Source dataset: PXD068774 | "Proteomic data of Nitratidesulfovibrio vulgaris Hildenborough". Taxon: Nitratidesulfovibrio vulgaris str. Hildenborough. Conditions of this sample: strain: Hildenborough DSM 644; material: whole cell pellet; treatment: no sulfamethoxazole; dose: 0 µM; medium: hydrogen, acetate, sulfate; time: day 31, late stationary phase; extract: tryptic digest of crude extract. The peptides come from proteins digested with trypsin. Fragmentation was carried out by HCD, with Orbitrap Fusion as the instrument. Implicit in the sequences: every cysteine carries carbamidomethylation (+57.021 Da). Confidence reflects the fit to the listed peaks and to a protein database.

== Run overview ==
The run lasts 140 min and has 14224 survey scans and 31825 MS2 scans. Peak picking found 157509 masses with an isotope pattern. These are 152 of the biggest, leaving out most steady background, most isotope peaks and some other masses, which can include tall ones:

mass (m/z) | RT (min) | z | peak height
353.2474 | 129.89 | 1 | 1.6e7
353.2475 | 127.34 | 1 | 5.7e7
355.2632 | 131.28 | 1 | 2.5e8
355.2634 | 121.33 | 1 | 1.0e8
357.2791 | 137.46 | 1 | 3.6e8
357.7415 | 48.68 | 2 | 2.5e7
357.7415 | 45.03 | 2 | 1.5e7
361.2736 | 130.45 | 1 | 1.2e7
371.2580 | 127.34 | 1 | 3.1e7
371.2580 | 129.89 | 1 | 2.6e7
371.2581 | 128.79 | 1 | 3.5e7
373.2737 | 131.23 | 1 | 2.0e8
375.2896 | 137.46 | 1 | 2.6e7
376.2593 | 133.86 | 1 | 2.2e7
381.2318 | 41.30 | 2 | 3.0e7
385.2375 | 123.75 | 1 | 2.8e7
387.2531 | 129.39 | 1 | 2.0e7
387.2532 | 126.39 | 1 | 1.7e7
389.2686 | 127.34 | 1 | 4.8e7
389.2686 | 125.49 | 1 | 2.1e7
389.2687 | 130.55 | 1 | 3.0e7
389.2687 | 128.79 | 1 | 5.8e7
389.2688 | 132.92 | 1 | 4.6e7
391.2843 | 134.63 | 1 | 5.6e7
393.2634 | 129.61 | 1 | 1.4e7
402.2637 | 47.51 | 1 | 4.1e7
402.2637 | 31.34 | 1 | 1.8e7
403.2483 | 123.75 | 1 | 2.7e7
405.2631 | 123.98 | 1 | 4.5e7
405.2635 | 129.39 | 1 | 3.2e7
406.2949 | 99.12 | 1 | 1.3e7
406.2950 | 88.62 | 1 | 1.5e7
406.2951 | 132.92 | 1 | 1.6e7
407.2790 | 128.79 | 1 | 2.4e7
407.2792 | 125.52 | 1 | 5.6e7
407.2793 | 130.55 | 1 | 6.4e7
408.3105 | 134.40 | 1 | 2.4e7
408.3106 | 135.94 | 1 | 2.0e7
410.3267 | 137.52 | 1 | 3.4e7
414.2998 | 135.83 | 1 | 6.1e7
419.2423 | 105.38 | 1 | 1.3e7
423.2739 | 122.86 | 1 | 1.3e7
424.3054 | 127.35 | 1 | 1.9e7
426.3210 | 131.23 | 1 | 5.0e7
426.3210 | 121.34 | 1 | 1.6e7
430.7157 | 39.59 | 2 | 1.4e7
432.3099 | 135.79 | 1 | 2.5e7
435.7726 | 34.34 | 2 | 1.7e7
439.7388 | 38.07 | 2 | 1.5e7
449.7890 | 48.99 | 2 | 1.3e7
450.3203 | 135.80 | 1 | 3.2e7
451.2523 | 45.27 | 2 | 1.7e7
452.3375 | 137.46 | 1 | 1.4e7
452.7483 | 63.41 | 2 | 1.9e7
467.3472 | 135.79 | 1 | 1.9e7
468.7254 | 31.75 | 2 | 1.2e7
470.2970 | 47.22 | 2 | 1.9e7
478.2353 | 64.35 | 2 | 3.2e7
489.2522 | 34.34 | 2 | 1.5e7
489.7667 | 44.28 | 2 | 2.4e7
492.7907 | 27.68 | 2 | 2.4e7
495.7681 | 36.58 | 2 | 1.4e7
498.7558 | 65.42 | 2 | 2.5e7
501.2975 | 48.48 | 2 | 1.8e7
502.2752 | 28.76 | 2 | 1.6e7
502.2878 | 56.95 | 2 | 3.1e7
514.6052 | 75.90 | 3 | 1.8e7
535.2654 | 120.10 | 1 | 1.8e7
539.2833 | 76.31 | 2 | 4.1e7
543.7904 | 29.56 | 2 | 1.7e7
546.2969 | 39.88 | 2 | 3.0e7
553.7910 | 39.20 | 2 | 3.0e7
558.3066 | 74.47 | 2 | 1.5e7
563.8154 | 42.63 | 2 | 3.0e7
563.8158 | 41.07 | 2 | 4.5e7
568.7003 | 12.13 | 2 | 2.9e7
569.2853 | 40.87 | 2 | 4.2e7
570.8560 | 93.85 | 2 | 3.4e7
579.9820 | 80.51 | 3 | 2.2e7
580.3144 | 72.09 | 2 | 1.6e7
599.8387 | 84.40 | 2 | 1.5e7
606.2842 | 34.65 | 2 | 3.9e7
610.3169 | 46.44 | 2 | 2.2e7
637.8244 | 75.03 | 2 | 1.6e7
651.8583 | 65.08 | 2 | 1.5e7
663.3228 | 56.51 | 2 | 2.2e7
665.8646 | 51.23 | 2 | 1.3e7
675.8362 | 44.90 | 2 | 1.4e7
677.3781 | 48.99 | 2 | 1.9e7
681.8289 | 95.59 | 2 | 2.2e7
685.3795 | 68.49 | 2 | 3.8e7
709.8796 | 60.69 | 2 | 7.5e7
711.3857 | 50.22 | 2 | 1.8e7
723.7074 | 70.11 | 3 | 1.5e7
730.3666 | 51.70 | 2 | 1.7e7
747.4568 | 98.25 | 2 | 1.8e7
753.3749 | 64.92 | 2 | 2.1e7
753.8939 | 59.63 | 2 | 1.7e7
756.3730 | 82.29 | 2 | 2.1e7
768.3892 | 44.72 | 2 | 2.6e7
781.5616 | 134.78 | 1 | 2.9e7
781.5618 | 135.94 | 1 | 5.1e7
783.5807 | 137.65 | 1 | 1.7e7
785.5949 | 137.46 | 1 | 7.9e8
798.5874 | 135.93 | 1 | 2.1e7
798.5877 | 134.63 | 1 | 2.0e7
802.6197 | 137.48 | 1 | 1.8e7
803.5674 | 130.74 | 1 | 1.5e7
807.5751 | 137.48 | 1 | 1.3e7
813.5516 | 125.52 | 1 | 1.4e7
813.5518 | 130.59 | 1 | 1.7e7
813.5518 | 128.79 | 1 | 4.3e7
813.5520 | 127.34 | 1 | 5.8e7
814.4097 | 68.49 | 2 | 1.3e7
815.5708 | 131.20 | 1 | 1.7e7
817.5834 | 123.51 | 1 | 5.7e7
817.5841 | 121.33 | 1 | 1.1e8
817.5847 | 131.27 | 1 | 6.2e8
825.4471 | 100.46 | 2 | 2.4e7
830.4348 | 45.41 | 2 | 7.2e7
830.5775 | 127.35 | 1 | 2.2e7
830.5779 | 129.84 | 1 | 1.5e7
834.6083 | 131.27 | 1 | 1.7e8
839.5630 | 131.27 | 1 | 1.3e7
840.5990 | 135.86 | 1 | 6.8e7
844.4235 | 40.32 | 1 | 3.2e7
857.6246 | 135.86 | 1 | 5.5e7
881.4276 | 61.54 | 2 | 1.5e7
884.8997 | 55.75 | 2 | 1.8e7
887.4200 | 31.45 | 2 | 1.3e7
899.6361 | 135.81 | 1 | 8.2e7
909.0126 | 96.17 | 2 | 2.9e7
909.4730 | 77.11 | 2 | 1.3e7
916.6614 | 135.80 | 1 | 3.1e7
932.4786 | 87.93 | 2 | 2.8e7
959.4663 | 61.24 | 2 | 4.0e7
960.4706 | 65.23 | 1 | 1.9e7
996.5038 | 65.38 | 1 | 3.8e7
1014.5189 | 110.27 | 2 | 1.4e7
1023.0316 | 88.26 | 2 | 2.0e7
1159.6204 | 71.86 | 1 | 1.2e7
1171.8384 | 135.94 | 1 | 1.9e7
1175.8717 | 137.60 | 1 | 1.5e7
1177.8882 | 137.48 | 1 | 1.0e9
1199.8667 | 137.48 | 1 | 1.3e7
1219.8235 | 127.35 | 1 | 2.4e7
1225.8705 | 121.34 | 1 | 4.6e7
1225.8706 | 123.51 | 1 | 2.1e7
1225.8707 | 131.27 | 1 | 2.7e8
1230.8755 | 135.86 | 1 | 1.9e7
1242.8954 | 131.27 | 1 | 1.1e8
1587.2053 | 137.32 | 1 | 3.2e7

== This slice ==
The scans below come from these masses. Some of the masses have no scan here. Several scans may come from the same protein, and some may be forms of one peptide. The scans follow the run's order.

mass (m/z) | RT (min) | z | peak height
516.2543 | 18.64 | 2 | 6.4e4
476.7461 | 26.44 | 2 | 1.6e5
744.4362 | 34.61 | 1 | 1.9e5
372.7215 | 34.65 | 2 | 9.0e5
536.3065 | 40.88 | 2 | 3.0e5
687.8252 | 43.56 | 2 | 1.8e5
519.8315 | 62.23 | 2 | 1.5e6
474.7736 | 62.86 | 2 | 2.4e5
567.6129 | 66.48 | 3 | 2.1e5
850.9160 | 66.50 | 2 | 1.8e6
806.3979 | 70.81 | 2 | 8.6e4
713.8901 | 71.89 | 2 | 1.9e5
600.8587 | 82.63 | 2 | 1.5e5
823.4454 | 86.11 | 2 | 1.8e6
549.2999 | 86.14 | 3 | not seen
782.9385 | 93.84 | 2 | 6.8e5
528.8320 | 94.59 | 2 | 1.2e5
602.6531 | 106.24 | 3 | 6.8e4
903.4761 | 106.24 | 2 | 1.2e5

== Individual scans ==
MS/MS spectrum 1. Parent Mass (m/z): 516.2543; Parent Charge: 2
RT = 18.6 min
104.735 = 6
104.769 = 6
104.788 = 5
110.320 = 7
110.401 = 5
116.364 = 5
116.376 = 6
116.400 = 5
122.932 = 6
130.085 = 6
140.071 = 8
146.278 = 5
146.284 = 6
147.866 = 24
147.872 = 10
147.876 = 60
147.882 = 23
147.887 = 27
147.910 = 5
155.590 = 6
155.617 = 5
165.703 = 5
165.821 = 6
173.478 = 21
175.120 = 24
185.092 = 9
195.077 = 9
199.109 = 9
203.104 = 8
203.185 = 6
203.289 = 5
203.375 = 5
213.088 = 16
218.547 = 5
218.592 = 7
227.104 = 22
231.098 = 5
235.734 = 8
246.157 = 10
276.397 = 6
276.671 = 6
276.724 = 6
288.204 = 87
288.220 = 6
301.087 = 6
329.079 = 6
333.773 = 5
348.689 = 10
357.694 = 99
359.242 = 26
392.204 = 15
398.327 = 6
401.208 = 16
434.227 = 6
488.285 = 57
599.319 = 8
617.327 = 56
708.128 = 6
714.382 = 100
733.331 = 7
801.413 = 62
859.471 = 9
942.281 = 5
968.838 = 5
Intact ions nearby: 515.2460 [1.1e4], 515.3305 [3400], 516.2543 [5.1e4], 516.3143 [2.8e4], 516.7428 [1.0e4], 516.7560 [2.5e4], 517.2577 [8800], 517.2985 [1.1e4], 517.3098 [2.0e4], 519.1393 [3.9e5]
Peaks accounted for:
| m/z | ion |
|---|---|
| 175.120 | y1+ |
| 185.092 | int(SP) |
| 199.109 | int(PE-CO) |
| 203.104 | a2+ |
| 213.088 | b2-H2O+ |
| 227.104 | int(PE) |
| 231.098 | b2+ |
| 246.157 | y2+ |
| 348.689 | y6-H2O++ |
| 357.694 | y6++ |
| 359.242 | y3+ |
| 392.204 | y7-H2O++ |
| 401.208 | y7++ |
| 488.285 | y4+ |
| 599.319 | y5-H2O+ |
| 617.327 | y5+ |
| 714.382 | y6+ |
| 801.413 | y7+ |
Call: ETSPEELAR, probability 0.99
Source protein: Glutamate--tRNA ligase (gltX, Q728Q1)

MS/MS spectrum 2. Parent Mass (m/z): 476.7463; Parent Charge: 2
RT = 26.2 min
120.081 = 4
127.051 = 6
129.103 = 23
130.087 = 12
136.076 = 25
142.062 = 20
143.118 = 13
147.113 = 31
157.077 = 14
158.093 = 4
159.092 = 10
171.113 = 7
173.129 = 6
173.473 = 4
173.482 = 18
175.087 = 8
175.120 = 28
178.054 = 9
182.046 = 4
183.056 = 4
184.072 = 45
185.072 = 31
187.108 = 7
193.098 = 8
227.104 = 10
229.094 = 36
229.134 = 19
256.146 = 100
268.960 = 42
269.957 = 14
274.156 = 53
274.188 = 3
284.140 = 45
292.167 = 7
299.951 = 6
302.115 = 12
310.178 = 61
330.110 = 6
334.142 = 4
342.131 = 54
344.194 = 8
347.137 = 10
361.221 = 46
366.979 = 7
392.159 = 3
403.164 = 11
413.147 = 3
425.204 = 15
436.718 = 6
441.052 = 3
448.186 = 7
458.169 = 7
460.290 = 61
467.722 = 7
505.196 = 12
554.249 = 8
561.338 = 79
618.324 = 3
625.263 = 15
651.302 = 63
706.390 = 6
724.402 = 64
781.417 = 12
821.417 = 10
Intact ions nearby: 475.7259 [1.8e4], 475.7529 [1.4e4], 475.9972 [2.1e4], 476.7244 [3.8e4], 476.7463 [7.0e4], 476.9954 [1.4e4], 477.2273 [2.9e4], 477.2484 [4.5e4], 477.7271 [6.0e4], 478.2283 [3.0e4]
Peaks accounted for: -
Call: unknown

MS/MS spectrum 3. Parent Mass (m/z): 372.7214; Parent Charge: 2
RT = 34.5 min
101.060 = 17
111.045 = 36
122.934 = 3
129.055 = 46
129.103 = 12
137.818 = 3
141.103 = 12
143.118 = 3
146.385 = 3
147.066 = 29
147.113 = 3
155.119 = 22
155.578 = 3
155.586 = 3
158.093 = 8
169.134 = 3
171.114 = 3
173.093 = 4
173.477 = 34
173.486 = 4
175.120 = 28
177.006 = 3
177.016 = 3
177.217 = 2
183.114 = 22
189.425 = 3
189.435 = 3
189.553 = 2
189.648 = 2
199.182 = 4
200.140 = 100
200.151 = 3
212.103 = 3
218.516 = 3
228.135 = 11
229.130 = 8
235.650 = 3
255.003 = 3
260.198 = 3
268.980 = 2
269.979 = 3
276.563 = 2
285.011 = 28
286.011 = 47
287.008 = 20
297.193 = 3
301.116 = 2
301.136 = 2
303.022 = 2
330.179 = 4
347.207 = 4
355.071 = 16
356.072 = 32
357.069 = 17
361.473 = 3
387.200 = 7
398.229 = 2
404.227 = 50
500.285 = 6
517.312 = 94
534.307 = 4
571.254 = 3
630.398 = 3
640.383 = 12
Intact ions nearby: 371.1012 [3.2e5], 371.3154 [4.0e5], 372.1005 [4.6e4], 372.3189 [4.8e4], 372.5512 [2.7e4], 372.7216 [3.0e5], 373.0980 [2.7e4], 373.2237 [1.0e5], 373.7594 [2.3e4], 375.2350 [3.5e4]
Peaks accounted for:
| m/z | ion |
|---|---|
| 158.093 | y1-NH3+ |
| 175.120 | y1+ |
| 200.140 | a2+ |
| 228.135 | b2+ |
| 229.130 | y2-NH3+ |
| 330.179 | y3-NH3+ |
| 347.207 | y3+ |
| 387.200 | y4-NH3+ |
| 404.227 | y4+ |
| 500.285 | y5-NH3+ |
| 517.312 | y5+ |
| 630.398 | y6+ |
Call: NILGTAR, probability 0.99
Source protein: Large ribosomal subunit protein uL11 (rplK, P62433)

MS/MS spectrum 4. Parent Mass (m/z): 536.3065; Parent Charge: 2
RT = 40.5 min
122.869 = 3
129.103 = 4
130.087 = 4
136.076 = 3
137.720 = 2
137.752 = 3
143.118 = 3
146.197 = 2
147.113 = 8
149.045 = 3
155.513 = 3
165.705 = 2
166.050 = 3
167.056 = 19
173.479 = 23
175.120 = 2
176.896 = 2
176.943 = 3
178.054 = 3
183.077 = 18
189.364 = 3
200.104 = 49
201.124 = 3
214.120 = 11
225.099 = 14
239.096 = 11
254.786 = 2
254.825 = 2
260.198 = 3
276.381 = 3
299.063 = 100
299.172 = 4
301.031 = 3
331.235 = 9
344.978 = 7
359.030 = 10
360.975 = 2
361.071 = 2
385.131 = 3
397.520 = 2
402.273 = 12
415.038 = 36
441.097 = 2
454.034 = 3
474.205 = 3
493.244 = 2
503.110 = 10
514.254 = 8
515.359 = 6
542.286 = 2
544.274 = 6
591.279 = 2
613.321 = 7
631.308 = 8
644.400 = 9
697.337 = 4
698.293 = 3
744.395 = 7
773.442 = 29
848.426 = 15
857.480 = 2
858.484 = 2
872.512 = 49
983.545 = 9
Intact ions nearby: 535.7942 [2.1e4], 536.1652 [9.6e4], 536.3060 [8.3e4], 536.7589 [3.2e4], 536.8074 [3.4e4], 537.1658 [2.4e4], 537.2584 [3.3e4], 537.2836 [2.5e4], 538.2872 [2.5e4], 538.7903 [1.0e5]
Peaks accounted for:
| m/z | ion |
|---|---|
| 129.103 | y1-H2O+ |
| 130.087 | y1-NH3+ |
| 147.113 | y1+ |
| 183.077 | b2-NH3+ |
| 200.104 | b2+ |
| 260.198 | y2+ |
| 299.172 | b3+ |
| 331.235 | y3+ |
| 402.273 | y4+ |
| 515.359 | y5+ |
| 644.400 | y6+ |
| 773.442 | y7+ |
| 872.512 | y8+ |
| 983.545 | y9-NH3+ |
Call: AQVEEIAALK, probability 0.99
Source protein: Large ribosomal subunit protein uL11 (rplK, P62433)

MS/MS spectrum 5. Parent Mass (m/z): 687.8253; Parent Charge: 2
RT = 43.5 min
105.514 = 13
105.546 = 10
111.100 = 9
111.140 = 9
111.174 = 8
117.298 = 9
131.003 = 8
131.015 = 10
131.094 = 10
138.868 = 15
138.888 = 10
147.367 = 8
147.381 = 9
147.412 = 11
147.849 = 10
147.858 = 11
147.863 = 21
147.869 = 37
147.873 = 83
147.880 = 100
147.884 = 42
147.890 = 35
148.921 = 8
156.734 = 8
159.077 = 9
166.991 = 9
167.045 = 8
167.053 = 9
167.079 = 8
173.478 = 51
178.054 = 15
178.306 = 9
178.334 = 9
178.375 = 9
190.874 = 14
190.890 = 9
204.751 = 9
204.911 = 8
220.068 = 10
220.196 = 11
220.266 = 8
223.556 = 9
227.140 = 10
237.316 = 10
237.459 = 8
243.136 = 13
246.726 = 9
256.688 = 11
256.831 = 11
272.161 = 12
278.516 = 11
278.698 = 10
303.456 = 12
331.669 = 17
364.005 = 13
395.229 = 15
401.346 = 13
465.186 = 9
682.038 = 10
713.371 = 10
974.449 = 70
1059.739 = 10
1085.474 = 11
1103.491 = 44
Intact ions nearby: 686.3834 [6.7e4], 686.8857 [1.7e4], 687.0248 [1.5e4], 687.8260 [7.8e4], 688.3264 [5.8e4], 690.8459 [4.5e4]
Peaks accounted for:
| m/z | ion |
|---|---|
| 159.077 | b2+ |
| 272.161 | b3+ |
| 395.229 | y3+ |
| 974.449 | y8+ |
| 1085.474 | y9-H2O+ |
| 1103.491 | y9+ |
Call: SAIEGETYEFTK, probability 0.90
Source protein: Rubrerythrin, putative (DVU_2318, Q729N2)

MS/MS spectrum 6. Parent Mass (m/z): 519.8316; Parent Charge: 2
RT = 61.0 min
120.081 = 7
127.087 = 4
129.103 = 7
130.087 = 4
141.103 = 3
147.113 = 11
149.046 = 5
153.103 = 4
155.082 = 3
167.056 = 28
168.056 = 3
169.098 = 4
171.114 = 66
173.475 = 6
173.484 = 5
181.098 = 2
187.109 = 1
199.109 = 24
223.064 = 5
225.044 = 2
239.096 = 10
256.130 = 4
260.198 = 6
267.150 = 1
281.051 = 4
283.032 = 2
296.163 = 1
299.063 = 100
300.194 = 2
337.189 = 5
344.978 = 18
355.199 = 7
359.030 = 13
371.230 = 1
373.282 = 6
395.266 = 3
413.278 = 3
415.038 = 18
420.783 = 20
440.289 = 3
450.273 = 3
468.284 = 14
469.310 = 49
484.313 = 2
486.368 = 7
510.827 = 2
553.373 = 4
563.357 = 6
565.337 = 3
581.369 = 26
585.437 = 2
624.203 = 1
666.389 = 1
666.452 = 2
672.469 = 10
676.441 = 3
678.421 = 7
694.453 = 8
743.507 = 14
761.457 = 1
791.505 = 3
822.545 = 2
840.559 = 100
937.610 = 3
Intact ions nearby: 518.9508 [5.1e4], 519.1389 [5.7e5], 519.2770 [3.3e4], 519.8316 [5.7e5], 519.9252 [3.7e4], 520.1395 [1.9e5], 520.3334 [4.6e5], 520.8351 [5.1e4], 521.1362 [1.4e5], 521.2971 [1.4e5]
Peaks accounted for:
| m/z | ion |
|---|---|
| 129.103 | y1-H2O+ |
| 130.087 | y1-NH3+ |
| 141.103 | int(PA-CO) |
| 147.113 | y1+ |
| 169.098 | int(PA) |
| 171.114 | a2+ |
| 181.098 | b2-H2O+ |
| 187.109 | int(SV) |
| 199.109 | b2+ |
| 256.130 | int(PAS) |
| 260.198 | y2+ |
| 296.163 | b3+ |
| 300.194 | int(SVL) |
| 355.199 | int(PASV) |
| 371.230 | int(ASVL) |
| 373.282 | y3+ |
| 413.278 | int(SVLL) |
| 420.783 | y8++ |
| 468.284 | int(PASVL) |
| 469.310 | y9++ |
| 486.368 | y4+ |
| 510.827 | p-H2O++ |
| 565.337 | int(PPASVL) |
| 581.369 | int(PASVLL) |
| 585.437 | y5+ |
| 666.389 | b7+ |
| 672.469 | y6+ |
| 743.507 | y7+ |
| 761.457 | b8-H2O+ |
| 822.545 | y8-H2O+ |
| 840.559 | y8+ |
| 937.610 | y9+ |
Call: TPPASVLLIK, probability 0.99
Source protein: Large ribosomal subunit protein uL11 (rplK, P62433)

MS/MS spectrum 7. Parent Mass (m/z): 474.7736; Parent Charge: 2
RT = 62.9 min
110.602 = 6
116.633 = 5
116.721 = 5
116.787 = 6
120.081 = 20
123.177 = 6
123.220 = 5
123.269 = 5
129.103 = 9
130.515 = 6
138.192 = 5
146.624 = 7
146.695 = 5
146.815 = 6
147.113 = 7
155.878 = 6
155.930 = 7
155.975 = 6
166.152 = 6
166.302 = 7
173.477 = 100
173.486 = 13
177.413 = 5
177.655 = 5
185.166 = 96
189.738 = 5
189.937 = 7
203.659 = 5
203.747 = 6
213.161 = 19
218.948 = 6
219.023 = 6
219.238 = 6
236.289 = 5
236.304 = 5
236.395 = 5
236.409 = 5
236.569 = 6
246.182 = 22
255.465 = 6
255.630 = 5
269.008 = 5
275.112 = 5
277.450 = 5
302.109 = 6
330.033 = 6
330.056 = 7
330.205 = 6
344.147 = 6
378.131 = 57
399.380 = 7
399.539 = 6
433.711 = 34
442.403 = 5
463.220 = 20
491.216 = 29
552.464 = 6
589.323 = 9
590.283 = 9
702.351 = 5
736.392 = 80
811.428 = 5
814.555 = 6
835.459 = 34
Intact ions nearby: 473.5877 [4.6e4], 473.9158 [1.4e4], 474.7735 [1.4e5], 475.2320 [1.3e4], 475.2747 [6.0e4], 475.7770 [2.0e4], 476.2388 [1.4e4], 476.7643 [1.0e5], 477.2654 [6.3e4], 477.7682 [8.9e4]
Peaks accounted for:
| m/z | ion |
|---|---|
| 120.081 | immonium F |
| 129.103 | y1-H2O+ |
| 147.113 | y1+ |
| 185.166 | a2+ |
| 213.161 | b2+ |
| 246.182 | y2+ |
| 344.147 | int(DDL) |
| 378.131 | int(FDD) |
| 491.216 | int(FDDL) |
| 589.323 | y5+ |
| 590.283 | b5+ |
| 736.392 | y6+ |
| 835.459 | y7+ |
Call: IVFDDLVK, probability 0.99
Source protein: Glutamate--tRNA ligase (gltX, Q728Q1)

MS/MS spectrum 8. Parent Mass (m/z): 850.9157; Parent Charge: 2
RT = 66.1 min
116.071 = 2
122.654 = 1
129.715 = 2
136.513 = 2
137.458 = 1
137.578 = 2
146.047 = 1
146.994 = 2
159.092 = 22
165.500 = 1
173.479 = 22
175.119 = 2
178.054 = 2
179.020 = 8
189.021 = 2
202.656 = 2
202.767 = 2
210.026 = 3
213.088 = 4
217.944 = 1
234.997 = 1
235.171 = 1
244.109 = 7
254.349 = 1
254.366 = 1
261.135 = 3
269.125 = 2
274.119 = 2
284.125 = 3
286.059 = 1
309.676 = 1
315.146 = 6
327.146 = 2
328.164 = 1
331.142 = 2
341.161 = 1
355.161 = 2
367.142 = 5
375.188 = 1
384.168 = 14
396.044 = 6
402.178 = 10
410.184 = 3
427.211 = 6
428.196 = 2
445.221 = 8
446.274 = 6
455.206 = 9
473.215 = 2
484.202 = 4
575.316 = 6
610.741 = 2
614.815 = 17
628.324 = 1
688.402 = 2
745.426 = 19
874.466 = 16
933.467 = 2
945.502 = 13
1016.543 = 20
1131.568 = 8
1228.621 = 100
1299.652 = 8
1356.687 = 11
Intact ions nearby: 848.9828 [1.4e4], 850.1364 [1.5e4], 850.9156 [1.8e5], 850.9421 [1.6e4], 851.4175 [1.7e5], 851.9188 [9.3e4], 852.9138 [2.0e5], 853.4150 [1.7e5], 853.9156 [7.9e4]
Peaks accounted for:
| m/z | ion |
|---|---|
| 159.092 | immonium W |
| 175.119 | y1+ |
| 213.088 | int(PD) |
| 244.109 | int(WG) |
| 274.119 | int(SW) |
| 284.125 | int(APD) |
| 315.146 | int(WGA) |
| 327.146 | b3-H2O+ |
| 331.142 | int(SWG) |
| 355.161 | int(APDA) |
| 384.168 | b4-H2O+ |
| 402.178 | b4+ |
| 445.221 | a5+ |
| 446.274 | y4+ |
| 455.206 | b5-H2O+ |
| 473.215 | b5+ |
| 484.202 | int(PDAAE) |
| 575.316 | y5+ |
| 614.815 | y12++ |
| 688.402 | y6+ |
| 745.426 | y7+ |
| 874.466 | y8+ |
| 945.502 | y9+ |
| 1016.543 | y10+ |
| 1131.568 | y11+ |
| 1228.621 | y12+ |
| 1299.652 | y13+ |
| 1356.687 | y14+ |
Call: ASWGAPDAAEGIETGLR, probability 0.99
Source protein: Membrane protein, putative (DVU_2485, Q728W7)

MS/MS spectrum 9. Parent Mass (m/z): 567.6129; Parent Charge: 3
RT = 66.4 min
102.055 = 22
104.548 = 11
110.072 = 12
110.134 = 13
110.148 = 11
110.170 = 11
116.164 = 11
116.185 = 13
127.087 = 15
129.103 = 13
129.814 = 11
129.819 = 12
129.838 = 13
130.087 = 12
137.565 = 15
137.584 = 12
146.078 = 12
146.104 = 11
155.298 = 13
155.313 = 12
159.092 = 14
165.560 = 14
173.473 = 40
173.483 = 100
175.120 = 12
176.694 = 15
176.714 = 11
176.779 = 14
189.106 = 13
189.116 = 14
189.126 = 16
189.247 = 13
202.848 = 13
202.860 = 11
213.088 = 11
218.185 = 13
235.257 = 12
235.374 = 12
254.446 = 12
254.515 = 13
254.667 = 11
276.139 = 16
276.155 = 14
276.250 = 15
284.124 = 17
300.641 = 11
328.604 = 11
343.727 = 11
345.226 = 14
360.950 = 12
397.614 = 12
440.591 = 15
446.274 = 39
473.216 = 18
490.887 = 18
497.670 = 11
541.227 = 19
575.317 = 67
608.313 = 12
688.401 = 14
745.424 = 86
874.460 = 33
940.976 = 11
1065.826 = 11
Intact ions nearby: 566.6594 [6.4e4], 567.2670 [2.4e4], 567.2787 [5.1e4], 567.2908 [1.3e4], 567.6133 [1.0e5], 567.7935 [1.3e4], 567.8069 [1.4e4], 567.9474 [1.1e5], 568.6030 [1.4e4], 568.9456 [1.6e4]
Same neutral mass as scan 8, at another charge and at about the same time. The peaks in common include that scan's b5+, y1+, y4+, y5+, y6+, y7+ and y8+.
Peaks accounted for:
| m/z | ion |
|---|---|
| 102.055 | immonium E |
| 159.092 | immonium W |
| 175.120 | y1+ |
| 284.124 | int(APD) |
| 345.226 | y3+ |
| 446.274 | y4+ |
| 473.216 | b5+ |
| 541.227 | int(PDAAEG) |
| 575.317 | y5+ |
| 688.401 | y6+ |
| 745.424 | y7+ |
| 874.460 | y8+ |
Call: ASWGAPDAAEGIETGLR, probability 0.99
Source protein: Membrane protein, putative (DVU_2485, Q728W7)

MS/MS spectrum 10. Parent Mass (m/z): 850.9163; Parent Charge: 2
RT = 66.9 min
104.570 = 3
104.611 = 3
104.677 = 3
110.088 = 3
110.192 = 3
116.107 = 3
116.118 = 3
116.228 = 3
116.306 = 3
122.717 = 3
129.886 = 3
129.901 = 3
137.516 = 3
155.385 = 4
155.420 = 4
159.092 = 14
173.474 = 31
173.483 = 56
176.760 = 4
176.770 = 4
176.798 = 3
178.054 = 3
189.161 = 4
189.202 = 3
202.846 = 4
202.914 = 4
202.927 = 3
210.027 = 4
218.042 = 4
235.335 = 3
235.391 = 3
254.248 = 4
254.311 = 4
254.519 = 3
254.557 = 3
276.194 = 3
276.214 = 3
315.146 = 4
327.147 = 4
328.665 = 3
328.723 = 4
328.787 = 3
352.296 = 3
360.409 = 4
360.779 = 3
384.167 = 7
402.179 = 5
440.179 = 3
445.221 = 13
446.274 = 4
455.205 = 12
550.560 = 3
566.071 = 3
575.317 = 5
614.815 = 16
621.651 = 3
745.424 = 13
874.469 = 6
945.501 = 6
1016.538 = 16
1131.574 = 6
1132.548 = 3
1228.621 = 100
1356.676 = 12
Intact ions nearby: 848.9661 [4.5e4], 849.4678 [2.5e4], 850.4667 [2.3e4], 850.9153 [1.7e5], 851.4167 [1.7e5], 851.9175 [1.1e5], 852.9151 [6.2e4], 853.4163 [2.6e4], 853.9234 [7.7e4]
Same neutral mass as scan 9, at another charge. The peaks in common include scan 9's y4+, y5+, y7+ and y8+.
Peaks accounted for:
| m/z | ion |
|---|---|
| 159.092 | immonium W |
| 315.146 | int(WGA) |
| 327.147 | b3-H2O+ |
| 384.167 | b4-H2O+ |
| 402.179 | b4+ |
| 446.274 | y4+ |
| 455.205 | b5-H2O+ |
| 575.317 | y5+ |
| 614.815 | y12++ |
| 745.424 | y7+ |
| 874.469 | y8+ |
| 945.501 | y9+ |
| 1016.538 | y10+ |
| 1131.574 | y11+ |
| 1228.621 | y12+ |
| 1356.676 | y14+ |
Call: ASWGAPDAAEGIETGLR, probability 0.99
Source protein: Membrane protein, putative (DVU_2485, Q728W7)

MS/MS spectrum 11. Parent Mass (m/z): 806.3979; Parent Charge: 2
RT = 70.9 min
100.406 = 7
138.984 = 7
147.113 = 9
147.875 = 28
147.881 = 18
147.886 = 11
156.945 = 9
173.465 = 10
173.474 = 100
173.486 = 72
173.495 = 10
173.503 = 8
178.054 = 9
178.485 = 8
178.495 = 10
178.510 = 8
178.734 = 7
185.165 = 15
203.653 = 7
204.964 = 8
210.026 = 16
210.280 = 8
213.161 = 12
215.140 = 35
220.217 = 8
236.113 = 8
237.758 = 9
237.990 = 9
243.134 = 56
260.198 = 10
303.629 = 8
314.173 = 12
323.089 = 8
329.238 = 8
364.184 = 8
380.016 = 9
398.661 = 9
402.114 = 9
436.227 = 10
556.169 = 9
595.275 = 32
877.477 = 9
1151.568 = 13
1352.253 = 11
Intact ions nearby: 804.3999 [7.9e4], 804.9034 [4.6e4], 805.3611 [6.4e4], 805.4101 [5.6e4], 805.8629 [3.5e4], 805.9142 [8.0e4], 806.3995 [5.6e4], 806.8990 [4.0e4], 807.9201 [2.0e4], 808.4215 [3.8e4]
Peaks accounted for:
| m/z | ion |
|---|---|
| 147.113 | y1+ |
| 215.140 | a2+ |
| 243.134 | b2+ |
| 260.198 | y2+ |
| 314.173 | b3+ |
| 1151.568 | y9+ |
Call: IEAFDLQQEDYLK, probability 0.90
Source protein: Type I restriction-modification enzyme, S subunit (DVU_1705, Q72BD1)

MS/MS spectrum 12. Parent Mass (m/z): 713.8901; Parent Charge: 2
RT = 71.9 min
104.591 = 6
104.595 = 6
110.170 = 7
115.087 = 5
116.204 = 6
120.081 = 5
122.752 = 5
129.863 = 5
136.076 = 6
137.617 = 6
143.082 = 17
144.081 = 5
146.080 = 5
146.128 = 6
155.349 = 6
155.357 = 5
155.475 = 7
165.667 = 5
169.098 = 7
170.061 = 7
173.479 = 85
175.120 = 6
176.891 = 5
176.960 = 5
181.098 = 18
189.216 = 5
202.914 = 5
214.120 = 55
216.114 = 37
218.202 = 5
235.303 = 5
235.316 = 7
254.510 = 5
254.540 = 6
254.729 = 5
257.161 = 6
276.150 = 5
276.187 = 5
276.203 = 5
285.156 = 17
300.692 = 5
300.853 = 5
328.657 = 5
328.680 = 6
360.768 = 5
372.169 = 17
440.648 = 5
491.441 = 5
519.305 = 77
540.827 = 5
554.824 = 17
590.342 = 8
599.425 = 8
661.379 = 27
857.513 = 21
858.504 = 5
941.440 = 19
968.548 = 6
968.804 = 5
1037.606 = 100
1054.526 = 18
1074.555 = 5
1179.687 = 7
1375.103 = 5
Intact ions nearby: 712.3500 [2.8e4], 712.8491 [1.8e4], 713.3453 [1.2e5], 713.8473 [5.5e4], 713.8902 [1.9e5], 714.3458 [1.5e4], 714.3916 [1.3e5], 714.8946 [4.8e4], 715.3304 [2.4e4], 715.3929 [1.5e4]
Peaks accounted for: -
Call: no reliable match

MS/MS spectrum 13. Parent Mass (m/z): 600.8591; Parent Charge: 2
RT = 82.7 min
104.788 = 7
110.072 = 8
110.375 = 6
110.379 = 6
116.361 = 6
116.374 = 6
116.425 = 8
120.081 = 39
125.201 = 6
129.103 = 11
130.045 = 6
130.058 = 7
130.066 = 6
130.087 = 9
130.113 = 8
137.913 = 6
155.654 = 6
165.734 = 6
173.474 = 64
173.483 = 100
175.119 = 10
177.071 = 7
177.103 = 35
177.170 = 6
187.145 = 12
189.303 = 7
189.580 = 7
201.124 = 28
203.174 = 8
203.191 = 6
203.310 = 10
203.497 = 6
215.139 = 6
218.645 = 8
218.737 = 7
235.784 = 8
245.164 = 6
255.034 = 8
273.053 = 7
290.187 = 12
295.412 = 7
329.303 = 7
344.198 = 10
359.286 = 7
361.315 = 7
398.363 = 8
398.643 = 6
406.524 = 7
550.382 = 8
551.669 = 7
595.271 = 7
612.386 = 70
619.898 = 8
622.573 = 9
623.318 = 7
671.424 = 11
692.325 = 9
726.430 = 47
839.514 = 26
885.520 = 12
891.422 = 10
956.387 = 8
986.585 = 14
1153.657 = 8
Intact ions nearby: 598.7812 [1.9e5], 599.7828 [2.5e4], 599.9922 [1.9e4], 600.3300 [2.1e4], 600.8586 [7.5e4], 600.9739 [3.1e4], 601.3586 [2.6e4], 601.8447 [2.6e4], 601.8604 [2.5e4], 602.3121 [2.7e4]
Peaks accounted for:
| m/z | ion |
|---|---|
| 120.081 | immonium F |
| 175.119 | y1+ |
| 187.145 | a2+ |
| 215.139 | b2+ |
| 344.198 | b3-H2O+ |
| 612.386 | y6+ |
| 726.430 | y7+ |
| 839.514 | y8+ |
| 986.585 | y9+ |
Call: LTFLNPGAIVR, probability 0.99
Source protein: Glycosyl transferase, group 1 family protein (DVU_3192, Q725K2)

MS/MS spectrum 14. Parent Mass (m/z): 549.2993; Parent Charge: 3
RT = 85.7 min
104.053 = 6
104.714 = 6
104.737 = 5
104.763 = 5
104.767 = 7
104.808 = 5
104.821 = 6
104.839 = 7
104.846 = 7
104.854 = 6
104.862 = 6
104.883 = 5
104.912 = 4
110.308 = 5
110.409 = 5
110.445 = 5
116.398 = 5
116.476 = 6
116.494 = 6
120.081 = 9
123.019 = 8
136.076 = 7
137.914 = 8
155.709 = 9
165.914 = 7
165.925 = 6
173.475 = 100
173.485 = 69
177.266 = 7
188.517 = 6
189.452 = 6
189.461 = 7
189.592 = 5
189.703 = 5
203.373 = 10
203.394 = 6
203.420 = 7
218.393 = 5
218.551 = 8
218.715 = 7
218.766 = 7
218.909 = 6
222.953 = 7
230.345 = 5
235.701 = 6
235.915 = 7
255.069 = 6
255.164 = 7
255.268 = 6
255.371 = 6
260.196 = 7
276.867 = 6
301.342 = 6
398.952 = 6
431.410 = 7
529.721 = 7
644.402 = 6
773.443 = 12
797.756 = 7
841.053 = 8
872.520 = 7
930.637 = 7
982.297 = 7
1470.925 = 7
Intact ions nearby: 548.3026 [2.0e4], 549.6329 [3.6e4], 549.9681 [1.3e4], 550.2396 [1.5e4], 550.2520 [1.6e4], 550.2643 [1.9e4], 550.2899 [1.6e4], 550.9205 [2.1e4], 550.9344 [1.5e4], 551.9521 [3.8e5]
Relative to scan 4, the neutral mass is about 574.28 Da heavier. Recurring here: scan 4's y2+, y6+, y7+ and y8+.
Peaks accounted for:
| m/z | ion |
|---|---|
| 104.053 | immonium M |
| 260.196 | y2+ |
| 644.402 | y6+ |
| 773.443 | y7+ |
| 872.520 | y8+ |
Call: VGSVTMAQVEEIAALK, probability 0.90
Source protein: Large ribosomal subunit protein uL11 (rplK, P62433)

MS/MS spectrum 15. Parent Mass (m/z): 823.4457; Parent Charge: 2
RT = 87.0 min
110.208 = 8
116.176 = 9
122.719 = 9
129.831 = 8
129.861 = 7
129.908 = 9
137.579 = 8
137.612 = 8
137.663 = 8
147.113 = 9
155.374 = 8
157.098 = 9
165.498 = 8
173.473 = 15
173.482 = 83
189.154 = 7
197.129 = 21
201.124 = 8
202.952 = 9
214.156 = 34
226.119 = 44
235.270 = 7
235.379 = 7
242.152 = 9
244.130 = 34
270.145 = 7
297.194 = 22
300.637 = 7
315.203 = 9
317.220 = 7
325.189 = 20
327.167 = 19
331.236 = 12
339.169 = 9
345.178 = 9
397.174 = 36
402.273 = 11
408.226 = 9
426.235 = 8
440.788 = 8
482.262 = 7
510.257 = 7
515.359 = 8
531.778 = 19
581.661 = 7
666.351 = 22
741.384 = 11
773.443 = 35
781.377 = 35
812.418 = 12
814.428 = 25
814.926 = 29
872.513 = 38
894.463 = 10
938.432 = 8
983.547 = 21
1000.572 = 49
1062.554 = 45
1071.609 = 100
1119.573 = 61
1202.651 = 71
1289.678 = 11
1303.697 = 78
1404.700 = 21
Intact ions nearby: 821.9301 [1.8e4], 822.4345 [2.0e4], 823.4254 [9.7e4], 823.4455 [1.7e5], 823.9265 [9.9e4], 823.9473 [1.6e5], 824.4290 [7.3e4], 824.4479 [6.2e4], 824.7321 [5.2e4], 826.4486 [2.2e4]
Against scan 4, this peptide measures about 574.28 Da heavier. Recurring here: scan 4's y1+, y3+, y4+, y5+, y7+ and y8+.
Peaks accounted for:
| m/z | ion |
|---|---|
| 147.113 | y1+ |
| 157.098 | b2+ |
| 201.124 | int(VT) |
| 226.119 | b3-H2O+ |
| 244.130 | b3+ |
| 325.189 | b4-H2O+ |
| 331.236 | y3+ |
| 345.178 | int(GSVT) |
| 402.273 | y4+ |
| 426.235 | b5-H2O+ |
| 515.359 | y5+ |
| 773.443 | y7+ |
| 872.513 | y8+ |
| 983.547 | y9-NH3+ |
| 1000.572 | y9+ |
| 1071.609 | y10+ |
| 1202.651 | y11+ |
| 1303.697 | y12+ |
Call: VGSVTMAQVEEIAALK, probability 0.99
Source protein: Large ribosomal subunit protein uL11 (rplK, P62433)

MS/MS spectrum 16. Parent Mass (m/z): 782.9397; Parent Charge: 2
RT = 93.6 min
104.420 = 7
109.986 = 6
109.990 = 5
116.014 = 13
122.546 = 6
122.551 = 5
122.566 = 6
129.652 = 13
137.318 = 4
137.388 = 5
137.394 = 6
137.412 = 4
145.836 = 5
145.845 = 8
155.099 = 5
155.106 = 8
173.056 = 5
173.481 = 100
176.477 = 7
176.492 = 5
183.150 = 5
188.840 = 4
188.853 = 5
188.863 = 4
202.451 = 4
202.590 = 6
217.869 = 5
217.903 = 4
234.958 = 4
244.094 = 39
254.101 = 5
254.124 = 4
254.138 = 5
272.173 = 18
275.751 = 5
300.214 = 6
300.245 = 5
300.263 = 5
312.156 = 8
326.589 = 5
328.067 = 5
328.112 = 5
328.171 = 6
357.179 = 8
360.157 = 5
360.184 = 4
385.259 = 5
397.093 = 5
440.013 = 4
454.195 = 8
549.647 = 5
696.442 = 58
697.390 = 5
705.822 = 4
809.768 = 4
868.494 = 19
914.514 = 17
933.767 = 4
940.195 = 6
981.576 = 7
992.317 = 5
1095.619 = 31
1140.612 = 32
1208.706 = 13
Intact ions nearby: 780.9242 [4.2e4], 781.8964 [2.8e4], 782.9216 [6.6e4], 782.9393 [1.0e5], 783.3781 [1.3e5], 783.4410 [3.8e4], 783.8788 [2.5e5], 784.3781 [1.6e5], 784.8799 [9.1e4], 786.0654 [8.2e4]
Peaks accounted for:
| m/z | ion |
|---|---|
| 173.056 | b2+ |
| 244.094 | b3+ |
| 272.173 | y2+ |
| 357.179 | b4+ |
| 385.259 | y3+ |
| 696.442 | y6+ |
| 697.390 | b7+ |
| 868.494 | y8+ |
| 981.576 | y9+ |
| 1095.619 | y10+ |
| 1208.706 | y11+ |
Call: DGALLNLGDPTLIPR, probability 0.99
Source protein: Membrane protein, putative (DVU_2485, Q728W7)

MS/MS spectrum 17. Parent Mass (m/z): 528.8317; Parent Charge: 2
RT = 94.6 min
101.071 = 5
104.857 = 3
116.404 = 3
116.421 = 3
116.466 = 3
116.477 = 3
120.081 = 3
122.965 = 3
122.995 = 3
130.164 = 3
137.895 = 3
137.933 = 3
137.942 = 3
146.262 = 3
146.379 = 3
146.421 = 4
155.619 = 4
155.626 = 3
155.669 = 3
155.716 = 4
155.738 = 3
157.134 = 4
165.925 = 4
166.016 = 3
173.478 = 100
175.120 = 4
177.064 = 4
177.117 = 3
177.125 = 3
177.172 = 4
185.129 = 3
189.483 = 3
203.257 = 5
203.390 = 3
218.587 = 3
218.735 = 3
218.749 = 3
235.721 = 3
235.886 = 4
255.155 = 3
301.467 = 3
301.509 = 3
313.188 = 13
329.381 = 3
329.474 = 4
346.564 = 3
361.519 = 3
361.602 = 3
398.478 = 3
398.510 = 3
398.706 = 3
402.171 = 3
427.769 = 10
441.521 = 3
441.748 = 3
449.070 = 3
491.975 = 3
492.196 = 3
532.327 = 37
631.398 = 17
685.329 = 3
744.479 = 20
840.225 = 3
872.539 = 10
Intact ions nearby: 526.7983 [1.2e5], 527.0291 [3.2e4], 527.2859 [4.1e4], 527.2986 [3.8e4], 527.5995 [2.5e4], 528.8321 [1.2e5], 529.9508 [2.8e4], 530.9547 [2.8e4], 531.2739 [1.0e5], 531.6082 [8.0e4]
Peaks accounted for:
| m/z | ion |
|---|---|
| 101.071 | immonium Q |
| 120.081 | immonium F |
| 157.134 | a2+ |
| 175.120 | y1+ |
| 185.129 | b2+ |
| 313.188 | b3+ |
| 532.327 | y4+ |
| 631.398 | y5+ |
| 744.479 | y6+ |
| 872.539 | y7+ |
Call: LAQLVPLFR, probability 0.99
Source protein: Glutamate--tRNA ligase (gltX, Q728Q1)

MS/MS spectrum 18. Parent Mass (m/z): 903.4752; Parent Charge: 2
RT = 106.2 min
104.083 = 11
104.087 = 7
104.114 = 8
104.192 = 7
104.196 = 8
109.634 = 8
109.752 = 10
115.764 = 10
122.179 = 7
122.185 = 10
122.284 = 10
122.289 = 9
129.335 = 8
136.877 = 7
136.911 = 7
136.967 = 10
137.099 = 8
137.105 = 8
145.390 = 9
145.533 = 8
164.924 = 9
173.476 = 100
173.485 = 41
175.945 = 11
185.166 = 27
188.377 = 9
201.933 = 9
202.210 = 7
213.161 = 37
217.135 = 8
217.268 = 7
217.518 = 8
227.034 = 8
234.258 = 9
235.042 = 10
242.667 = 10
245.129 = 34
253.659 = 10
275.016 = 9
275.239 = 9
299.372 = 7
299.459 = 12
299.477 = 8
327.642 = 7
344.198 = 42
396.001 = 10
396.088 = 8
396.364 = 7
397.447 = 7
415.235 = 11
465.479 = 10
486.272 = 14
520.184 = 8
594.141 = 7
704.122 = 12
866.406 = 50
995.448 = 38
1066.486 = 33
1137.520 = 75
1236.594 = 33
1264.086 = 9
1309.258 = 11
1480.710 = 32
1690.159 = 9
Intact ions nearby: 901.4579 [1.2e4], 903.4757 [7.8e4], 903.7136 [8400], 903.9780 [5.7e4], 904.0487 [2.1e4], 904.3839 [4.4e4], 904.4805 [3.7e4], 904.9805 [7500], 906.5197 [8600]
Peaks accounted for:
| m/z | ion |
|---|---|
| 185.166 | a2+ |
| 213.161 | b2+ |
| 344.198 | int(PFV) |
| 415.235 | int(PFVA) |
| 486.272 | int(PFVAA) |
| 866.406 | y8+ |
| 995.448 | y9+ |
| 1066.486 | y10+ |
| 1137.520 | y11+ |
| 1236.594 | y12+ |
| 1480.710 | y14+ |
Call: LVLPFVAAEGFDVDASR, probability 0.90
Source protein: Glutamate--tRNA ligase (gltX, Q728Q1)

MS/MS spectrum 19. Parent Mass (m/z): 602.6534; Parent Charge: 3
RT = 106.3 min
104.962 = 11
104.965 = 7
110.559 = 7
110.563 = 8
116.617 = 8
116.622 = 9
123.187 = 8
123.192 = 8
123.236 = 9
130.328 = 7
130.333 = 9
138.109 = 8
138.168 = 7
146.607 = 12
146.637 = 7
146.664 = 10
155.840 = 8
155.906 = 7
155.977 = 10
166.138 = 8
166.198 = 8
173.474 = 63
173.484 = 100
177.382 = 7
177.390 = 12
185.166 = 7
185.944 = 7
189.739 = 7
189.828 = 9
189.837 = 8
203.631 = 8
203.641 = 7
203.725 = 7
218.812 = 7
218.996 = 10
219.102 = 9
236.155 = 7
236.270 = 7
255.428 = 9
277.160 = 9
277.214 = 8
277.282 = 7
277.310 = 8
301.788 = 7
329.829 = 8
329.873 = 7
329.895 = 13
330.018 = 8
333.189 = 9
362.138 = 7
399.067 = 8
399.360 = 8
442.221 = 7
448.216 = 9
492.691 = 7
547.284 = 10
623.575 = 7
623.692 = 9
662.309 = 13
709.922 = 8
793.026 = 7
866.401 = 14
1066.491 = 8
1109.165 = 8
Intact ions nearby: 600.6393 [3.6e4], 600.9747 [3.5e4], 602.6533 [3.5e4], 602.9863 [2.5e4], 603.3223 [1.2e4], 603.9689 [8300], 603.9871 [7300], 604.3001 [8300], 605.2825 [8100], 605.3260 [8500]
Peaks accounted for:
| m/z | ion |
|---|---|
| 185.166 | a2+ |
| 333.189 | y3+ |
| 448.216 | y4+ |
| 547.284 | y5+ |
| 662.309 | y6+ |
| 866.401 | y8+ |
| 1066.491 | y10+ |
Call: LVLPFVAAEGFDVDASR, probability 0.90
Source protein: Glutamate--tRNA ligase (gltX, Q728Q1)

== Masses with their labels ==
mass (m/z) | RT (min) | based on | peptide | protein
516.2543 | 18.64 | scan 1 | ETSPEELAR | gltX
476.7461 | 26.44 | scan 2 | unknown | -
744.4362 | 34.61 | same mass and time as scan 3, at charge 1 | NILGTAR | rplK
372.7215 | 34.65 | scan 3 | NILGTAR | rplK
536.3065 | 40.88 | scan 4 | AQVEEIAALK | rplK
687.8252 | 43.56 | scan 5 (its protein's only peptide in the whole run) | SAIEGETYEFTK | Rubrerythrin, putative (Q729N2) (rests on one peptide)
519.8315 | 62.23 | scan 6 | TPPASVLLIK | rplK
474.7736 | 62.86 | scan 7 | IVFDDLVK | gltX
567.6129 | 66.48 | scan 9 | ASWGAPDAAEGIETGLR | Membrane protein, putative (Q728W7)
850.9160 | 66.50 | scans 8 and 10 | ASWGAPDAAEGIETGLR | Membrane protein, putative (Q728W7)
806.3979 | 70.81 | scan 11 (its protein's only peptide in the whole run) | IEAFDLQQEDYLK | Type I restriction-modification enzyme, S subunit (Q72BD1) (rests on one peptide)
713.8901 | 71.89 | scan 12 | unknown | -
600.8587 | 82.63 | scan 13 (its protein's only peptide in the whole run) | LTFLNPGAIVR | Glycosyl transferase, group 1 family protein (Q725K2) (rests on one peptide)
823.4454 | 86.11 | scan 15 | VGSVTMAQVEEIAALK | rplK
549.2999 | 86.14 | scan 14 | VGSVTMAQVEEIAALK | rplK
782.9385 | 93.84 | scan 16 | DGALLNLGDPTLIPR | Membrane protein, putative (Q728W7)
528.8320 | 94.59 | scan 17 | LAQLVPLFR | gltX
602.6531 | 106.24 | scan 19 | LVLPFVAAEGFDVDASR | gltX
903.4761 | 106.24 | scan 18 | LVLPFVAAEGFDVDASR | gltX

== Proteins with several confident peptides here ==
- Scans 1, 7, 17, 18 and 19: 4 peptides of Glutamate--tRNA ligase (gltX, Q728Q1). These scans cover residues 149-156 and 312-346 of its 463 residues.
- Scans 3, 4, 6, 14 and 15: 4 peptides of Large ribosomal subunit protein uL11 (rplK, P62433). These scans cover residues 72-81, 97-112 and 127-133 of its 140 residues.
- Scans 8, 9, 10 and 16: 2 peptides of Membrane protein, putative (DVU_2485, Q728W7). These scans cover residues 171-185 and 209-225 of its 354 residues.